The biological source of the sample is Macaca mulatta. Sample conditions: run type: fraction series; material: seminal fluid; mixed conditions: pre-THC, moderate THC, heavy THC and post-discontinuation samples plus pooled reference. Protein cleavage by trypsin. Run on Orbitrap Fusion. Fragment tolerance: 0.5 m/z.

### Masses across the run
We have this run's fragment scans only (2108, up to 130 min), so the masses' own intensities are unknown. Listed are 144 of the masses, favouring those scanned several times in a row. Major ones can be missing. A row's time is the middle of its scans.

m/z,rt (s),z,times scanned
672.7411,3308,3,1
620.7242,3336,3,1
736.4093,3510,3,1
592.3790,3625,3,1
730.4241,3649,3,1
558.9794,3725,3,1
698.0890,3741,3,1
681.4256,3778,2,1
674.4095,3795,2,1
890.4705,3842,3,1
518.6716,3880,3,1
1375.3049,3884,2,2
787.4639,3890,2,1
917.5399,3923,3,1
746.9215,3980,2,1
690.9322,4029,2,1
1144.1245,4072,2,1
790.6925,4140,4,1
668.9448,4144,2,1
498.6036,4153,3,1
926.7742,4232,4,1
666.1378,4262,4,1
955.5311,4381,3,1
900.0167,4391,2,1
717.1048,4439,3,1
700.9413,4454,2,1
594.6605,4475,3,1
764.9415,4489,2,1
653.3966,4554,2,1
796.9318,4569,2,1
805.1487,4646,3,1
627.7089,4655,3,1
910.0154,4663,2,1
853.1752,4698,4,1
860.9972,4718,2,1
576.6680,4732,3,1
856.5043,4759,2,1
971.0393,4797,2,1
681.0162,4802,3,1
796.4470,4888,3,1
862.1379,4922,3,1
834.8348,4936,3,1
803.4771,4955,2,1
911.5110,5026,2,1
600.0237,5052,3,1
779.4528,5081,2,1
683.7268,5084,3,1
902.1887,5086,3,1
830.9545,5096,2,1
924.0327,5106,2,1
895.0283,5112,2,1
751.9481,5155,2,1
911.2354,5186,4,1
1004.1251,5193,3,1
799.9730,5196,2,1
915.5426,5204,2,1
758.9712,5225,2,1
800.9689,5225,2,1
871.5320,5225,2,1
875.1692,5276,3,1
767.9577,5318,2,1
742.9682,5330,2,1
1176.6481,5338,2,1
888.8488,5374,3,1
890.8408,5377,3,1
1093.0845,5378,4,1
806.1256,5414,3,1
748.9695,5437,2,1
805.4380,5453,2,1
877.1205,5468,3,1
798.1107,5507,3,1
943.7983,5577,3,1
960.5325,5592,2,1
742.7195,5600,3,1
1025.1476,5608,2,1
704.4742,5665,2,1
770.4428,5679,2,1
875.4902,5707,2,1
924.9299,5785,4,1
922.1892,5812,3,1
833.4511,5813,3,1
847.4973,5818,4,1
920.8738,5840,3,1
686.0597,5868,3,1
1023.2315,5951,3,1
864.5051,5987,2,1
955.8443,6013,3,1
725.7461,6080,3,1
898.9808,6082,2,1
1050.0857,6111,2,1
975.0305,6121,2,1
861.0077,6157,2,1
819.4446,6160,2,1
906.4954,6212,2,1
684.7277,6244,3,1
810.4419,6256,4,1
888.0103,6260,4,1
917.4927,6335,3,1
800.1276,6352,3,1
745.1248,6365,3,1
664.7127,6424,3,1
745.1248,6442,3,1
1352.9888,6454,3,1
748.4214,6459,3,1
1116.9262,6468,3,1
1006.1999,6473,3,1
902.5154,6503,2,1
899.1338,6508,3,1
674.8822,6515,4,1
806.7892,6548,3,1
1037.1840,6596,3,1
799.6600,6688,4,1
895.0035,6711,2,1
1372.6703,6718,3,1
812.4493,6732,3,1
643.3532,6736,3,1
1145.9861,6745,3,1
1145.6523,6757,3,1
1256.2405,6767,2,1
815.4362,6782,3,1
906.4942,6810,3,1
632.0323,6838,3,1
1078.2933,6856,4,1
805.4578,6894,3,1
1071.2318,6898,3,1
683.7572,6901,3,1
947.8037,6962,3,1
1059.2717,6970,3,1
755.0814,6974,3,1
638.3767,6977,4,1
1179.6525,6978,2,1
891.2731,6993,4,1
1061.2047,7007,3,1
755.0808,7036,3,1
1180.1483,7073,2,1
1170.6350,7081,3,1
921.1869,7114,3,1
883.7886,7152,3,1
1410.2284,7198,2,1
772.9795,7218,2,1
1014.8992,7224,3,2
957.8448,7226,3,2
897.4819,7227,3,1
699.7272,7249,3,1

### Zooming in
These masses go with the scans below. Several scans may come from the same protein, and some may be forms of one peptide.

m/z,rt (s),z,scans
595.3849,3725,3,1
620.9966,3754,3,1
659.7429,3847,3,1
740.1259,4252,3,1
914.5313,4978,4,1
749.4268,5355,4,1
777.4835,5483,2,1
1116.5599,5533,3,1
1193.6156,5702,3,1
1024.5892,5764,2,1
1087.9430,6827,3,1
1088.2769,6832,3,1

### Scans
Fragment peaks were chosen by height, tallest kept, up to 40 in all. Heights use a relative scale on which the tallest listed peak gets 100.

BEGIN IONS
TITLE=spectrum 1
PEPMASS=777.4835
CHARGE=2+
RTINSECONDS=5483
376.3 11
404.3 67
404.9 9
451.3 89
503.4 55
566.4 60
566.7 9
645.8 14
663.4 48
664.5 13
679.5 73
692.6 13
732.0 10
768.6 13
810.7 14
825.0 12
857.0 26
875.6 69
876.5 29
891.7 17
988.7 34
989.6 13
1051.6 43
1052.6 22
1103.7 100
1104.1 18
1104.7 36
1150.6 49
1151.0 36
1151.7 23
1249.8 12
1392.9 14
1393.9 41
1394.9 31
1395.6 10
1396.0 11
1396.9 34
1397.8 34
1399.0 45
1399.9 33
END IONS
Peak labels:
1103.7 → b7
451.3 → y1
679.5 → y3
875.6 → b5
404.3 → b1
566.4 → y2
503.4 → b2
1150.6 → y7
663.4 → b3
1051.6 → y6
988.7 → b6
876.5 → b5 13C
1052.6 → y6 13C
891.7 → y5
664.5 → b3 13C
989.6 → b6 13C
768.6 → p-H2O^2+
376.3 → a1
Candidate: [+304.2071]-VVC[+57.0215]LVLDK[+304.2071] (0.99)
From: VWFA domain-containing protein (LOC715292, F6Q2F7)

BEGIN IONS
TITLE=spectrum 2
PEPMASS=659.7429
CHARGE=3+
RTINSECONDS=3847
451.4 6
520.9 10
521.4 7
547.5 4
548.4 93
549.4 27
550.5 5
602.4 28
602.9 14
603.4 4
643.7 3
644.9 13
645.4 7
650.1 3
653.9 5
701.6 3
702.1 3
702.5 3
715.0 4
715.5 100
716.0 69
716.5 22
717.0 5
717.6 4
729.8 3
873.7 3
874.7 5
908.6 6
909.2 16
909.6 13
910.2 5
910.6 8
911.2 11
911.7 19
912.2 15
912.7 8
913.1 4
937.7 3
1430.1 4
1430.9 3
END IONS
Peak labels:
715.5 → b7^2+
548.4 → y2
602.4 → b5^2+
549.4 → y2 13C
911.7 → b3
520.9 → b4^2+
451.4 → y1
653.9 → p-H2O^3+
1430.1 → b7
1430.9 → b7 13C
937.7 → y5
650.1 → b6-H2O^2+
Candidate: [+304.2071]-SK[+304.2071]SEYLIPK[+304.2071] (0.98)
From: VWFA domain-containing protein (LOC715292, F6Q2F7)

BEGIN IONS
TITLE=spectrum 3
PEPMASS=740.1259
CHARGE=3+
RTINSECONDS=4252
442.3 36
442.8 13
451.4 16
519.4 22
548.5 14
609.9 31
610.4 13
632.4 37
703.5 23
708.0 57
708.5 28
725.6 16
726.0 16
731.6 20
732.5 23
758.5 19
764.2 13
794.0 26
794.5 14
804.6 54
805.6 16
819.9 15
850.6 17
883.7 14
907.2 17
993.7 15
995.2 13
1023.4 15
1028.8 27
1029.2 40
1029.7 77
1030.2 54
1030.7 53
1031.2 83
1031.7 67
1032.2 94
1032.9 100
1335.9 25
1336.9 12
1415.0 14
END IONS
Peak labels:
708.0 → y7^2+
804.6 → b5
632.4 → b3
442.3 → b6-H2O^2+ or y2^2+
609.9 → y5^2+
794.0 → y9^2+
1335.9 → b10
703.5 → b4
519.4 → b2
758.5 → y8^2+
850.6 → y10^2+
907.2 → y11^2+
805.6 → b5 13C
451.4 → y1 or b6^2+
1415.0 → y7
883.7 → y2
1336.9 → b10 13C
Candidate: [+304.2071]-TLIATPVGYDK[+304.2071]K[+304.2071] (0.99)
From: Beta-microseminoprotein (MSMB, P25142)

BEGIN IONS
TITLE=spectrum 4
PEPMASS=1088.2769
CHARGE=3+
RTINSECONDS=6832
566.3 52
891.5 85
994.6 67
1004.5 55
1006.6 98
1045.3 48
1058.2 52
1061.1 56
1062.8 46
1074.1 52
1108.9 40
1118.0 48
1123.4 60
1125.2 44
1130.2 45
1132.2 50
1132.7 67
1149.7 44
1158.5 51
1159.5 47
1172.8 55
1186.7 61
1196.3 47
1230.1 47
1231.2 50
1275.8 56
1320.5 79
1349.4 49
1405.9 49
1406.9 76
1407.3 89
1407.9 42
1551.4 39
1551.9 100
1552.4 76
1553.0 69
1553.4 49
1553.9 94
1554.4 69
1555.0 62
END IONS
Peak labels:
891.5 → b5
1406.9 → b20^2+
994.6 → y12^2+
1186.7 → y16^2+
1275.8 → b9
1004.5 → b6
566.3 → y2
1405.9 → y6
1349.4 → b19^2+
1130.2 → y15^2+
Candidate: [+304.2071]-GTELWLGVDALGLN[+0.9840]IYEK[+304.2071]DDK[+304.2071] (0.55)
From: Ezrin (EZR, F6QSQ3), if the peptide is right

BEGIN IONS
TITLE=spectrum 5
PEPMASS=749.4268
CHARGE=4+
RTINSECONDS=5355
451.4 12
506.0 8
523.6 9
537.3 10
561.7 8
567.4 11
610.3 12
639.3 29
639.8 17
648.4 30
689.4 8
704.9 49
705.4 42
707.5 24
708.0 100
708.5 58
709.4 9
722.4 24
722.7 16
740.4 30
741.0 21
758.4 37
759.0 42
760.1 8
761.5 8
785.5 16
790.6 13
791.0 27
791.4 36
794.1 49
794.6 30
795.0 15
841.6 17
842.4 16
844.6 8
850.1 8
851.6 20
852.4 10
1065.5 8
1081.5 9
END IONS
Against scan 3, the neutral mass is about 776.32 Da heavier. Recurring here: scan 3's y7^2+, y8^2+ and y9^2+.
Peak labels:
708.0 → y7^2+
704.9 → b9^2+
794.1 → y9^2+
758.4 → y8^2+
648.4 → b3
740.4 → b10^2+
791.0 → b11^2+
451.4 → y1
1081.5 → b6
761.5 → b4
Candidate: [+304.2071]-TEIIC[+57.0215]C[+57.0215]TLIATPVGYDK[+304.2071]K[+304.2071] (0.99)
From: Beta-microseminoprotein (MSMB, P25142)

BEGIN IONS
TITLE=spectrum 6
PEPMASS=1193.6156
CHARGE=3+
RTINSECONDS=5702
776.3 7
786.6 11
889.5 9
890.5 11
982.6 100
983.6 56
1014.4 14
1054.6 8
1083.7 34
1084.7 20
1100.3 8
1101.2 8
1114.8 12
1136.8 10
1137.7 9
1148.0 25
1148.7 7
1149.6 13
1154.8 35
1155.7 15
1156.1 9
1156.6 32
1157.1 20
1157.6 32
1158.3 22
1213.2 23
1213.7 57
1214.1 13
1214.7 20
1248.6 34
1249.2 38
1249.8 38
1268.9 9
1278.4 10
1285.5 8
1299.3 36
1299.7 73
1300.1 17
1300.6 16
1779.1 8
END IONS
Peak labels:
982.6 → y6
983.6 → y6 13C
1299.3 → b16^2+
1154.8 → y8
1083.7 → y7
1248.6 → b15^2+
1156.6 → b13^2+
1148.0 → b13-H2O^2+ or b13-NH3^2+
1213.2 → b14^2+
1084.7 → y7 13C
1155.7 → y8 13C
786.6 → y4
1136.8 → y8-H2O
889.5 → b4
1100.3 → b12^2+
776.3 → b7^2+
Candidate: [+304.2071]-C[+57.0215]TC[+57.0215]YK[+304.2071]TEIIC[+57.0215]C[+57.0215]TLIATPVGYDK[+304.2071] (0.90)
From: Beta-microseminoprotein (MSMB, P25142)

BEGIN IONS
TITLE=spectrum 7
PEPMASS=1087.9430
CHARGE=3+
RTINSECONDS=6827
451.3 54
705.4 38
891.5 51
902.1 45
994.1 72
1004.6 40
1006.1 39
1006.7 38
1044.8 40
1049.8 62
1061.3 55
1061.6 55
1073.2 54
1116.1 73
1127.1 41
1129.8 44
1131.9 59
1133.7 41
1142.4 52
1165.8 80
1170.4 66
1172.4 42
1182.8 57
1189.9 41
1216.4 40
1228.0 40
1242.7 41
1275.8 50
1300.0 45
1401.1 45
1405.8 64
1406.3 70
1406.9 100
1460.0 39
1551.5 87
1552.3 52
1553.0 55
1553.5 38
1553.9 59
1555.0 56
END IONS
Peak labels:
994.1 → y12^2+
1406.3 → b20^2+
1405.8 → y6
1061.6 → b7
451.3 → y1
891.5 → b5
1275.8 → b9
902.1 → y10^2+
1129.8 → y15^2+
1242.7 → y5
1004.6 → b6
705.4 → b4
Candidate: [+304.2071]-GTELWLGVDALGLNIYEK[+304.2071]DDK[+304.2071] (0.90)
From: Ezrin (EZR, F6QSQ3)

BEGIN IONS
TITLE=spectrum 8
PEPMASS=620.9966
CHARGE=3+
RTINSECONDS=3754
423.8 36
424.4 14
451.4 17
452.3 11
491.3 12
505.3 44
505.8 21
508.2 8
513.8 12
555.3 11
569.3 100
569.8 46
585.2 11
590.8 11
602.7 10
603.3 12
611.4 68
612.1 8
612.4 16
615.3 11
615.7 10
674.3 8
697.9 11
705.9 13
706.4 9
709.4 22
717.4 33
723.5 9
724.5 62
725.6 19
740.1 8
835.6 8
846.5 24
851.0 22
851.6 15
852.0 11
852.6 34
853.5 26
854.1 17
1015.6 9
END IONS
Peak labels:
569.3 → b6^2+
611.4 → y2
724.5 → y3
505.3 → b5^2+
423.8 → b4^2+
852.6 → y4
846.5 → b4
709.4 → b3
725.6 → y3 13C
451.4 → y1
424.4 → a1
615.3 → p-H2O^3+
1015.6 → y5
835.6 → y4-NH3
508.2 → y5^2+
Candidate: [+304.2071]-FPC[+57.0215]HYQIC[+57.0215]K[+304.2071] (0.99)
From: Post-GPI attachment to proteins 6 (PGAP6, F7CD90)

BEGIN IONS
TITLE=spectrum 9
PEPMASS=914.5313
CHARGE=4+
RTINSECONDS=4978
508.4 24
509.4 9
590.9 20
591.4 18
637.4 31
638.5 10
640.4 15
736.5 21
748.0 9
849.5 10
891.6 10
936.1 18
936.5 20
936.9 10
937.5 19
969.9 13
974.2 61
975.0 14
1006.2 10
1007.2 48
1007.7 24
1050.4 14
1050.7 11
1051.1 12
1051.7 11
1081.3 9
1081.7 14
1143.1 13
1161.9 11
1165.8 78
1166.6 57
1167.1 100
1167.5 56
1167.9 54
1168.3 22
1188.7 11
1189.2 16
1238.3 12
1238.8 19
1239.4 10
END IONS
Peak labels:
974.2 → b18^3+
1007.2 → b19^3+
637.4 → y3
508.4 → y2
736.5 → y4
936.5 → b17^3+
590.9 → b5^2+
640.4 → b6^2+
1238.3 → y17^2+
1188.7 → y16^2+
638.5 → y3 13C
891.6 → b11^2+
849.5 → y5
1081.3 → y14^2+
509.4 → y2 13C
748.0 → b8^2+
Candidate: [+304.2071]-SIQK[+304.2071]DVSQSSLSFQTEK[+304.2071]LVEGK[+304.2071] (0.90)
From: Semenogelin-2 (SEMG2, Q95196)

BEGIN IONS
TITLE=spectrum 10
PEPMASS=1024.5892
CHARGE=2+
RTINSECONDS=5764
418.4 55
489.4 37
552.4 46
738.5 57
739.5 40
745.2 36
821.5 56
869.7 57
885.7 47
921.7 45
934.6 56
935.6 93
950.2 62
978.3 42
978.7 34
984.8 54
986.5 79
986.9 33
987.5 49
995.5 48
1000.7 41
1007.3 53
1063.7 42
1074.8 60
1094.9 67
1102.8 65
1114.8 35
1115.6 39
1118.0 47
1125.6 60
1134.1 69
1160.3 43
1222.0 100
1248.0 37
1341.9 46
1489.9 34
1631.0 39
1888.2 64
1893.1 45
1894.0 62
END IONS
Peak labels:
986.5 → y6
738.5 → y4
934.6 → b6
821.5 → b5
418.4 → b1
885.7 → y5
552.4 → y2
1341.9 → y9
1631.0 → y12
489.4 → b2
745.2 → y10^2+
1114.8 → y7
Candidate: [+304.2071]-IAAFNIQTFGETK[+304.2071] (0.99)
From: Deoxyribonuclease (DNASE1, F7EHR8)

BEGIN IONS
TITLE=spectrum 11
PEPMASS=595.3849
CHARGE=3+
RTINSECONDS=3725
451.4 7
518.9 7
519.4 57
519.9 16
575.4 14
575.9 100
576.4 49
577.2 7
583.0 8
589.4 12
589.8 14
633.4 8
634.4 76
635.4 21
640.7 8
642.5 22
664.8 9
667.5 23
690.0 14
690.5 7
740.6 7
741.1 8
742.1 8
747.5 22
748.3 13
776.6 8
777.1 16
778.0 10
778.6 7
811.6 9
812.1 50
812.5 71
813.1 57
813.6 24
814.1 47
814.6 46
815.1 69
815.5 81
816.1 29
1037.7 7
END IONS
Peak labels:
575.9 → y5^2+
634.4 → b3
519.4 → b2 or y4^2+
667.5 → b7^2+
747.5 → b4
635.4 → b3 13C
589.8 → p-H2O^3+
690.0 → y7^2+
748.3 → b4 13C
633.4 → y6^2+
1037.7 → y4
Candidate: [+304.2071]-TLDIPGK[+304.2071]K[+304.2071] (0.98)
From: VWFA domain-containing protein (LOC715292, F6Q2F7)

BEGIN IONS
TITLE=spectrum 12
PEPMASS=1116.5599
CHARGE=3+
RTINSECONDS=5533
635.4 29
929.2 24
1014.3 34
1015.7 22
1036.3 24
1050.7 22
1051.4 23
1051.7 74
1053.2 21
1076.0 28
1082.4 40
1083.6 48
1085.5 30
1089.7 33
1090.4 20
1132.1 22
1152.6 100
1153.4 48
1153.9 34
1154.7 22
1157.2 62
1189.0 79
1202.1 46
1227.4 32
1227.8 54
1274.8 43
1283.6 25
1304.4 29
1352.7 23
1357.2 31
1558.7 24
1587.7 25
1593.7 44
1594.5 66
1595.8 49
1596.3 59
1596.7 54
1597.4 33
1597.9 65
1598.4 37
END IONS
Peak labels:
1152.6 → y9
1153.4 → y9 13C
1274.8 → b17-H2O^2+
1089.7 → b14-H2O^2+
1227.4 → b16^2+
1357.2 → b18^2+
1085.5 → b6
1304.4 → y20^2+
635.4 → y5
1283.6 → b17^2+
1587.7 → b22^2+
1132.1 → y17^2+
1050.7 → y16^2+
Candidate: [+304.2071]-FC[+57.0215]ETNEYGGNSLSK[+304.2071]PC[+57.0215]IFPSIYR (0.90)
From: Epididymal sperm-binding protein 1 (ELSPBP1, D1YSI4)

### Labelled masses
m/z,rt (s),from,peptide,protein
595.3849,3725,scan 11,[+304.2071]-TLDIPGK[+304.2071]K[+304.2071],VWFA domain-containing protein (F6Q2F7)
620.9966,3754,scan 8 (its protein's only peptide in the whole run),[+304.2071]-FPC[+57.0215]HYQIC[+57.0215]K[+304.2071],PGAP6 (rests on one peptide)
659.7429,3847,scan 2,[+304.2071]-SK[+304.2071]SEYLIPK[+304.2071],VWFA domain-containing protein (F6Q2F7)
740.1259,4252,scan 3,[+304.2071]-TLIATPVGYDK[+304.2071]K[+304.2071],MSMB
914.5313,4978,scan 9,[+304.2071]-SIQK[+304.2071]DVSQSSLSFQTEK[+304.2071]LVEGK[+304.2071],SEMG2
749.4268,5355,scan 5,[+304.2071]-TEIIC[+57.0215]C[+57.0215]TLIATPVGYDK[+304.2071]K[+304.2071],MSMB
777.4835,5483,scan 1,[+304.2071]-VVC[+57.0215]LVLDK[+304.2071],VWFA domain-containing protein (F6Q2F7)
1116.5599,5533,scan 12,[+304.2071]-FC[+57.0215]ETNEYGGNSLSK[+304.2071]PC[+57.0215]IFPSIYR,ELSPBP1
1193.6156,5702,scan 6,[+304.2071]-C[+57.0215]TC[+57.0215]YK[+304.2071]TEIIC[+57.0215]C[+57.0215]TLIATPVGYDK[+304.2071],MSMB
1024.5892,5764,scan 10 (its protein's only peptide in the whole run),[+304.2071]-IAAFNIQTFGETK[+304.2071],DNASE1 (rests on one peptide)
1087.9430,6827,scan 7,[+304.2071]-GTELWLGVDALGLNIYEK[+304.2071]DDK[+304.2071],EZR
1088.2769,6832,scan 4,[+304.2071]-GTELWLGVDALGLN[+0.9840]IYEK[+304.2071]DDK[+304.2071] (uncertain),"EZR, if the peptide is right"

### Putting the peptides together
- Scans 1, 2 and 11: 3 peptides of VWFA domain-containing protein (LOC715292, F6Q2F7). These scans cover residues 127-135, 350-357 and 536-543 of its 944 residues.
- Scans 3, 5 and 6: 3 peptides of Beta-microseminoprotein (MSMB, P25142). These scans cover residues 60-82 of its 114 residues.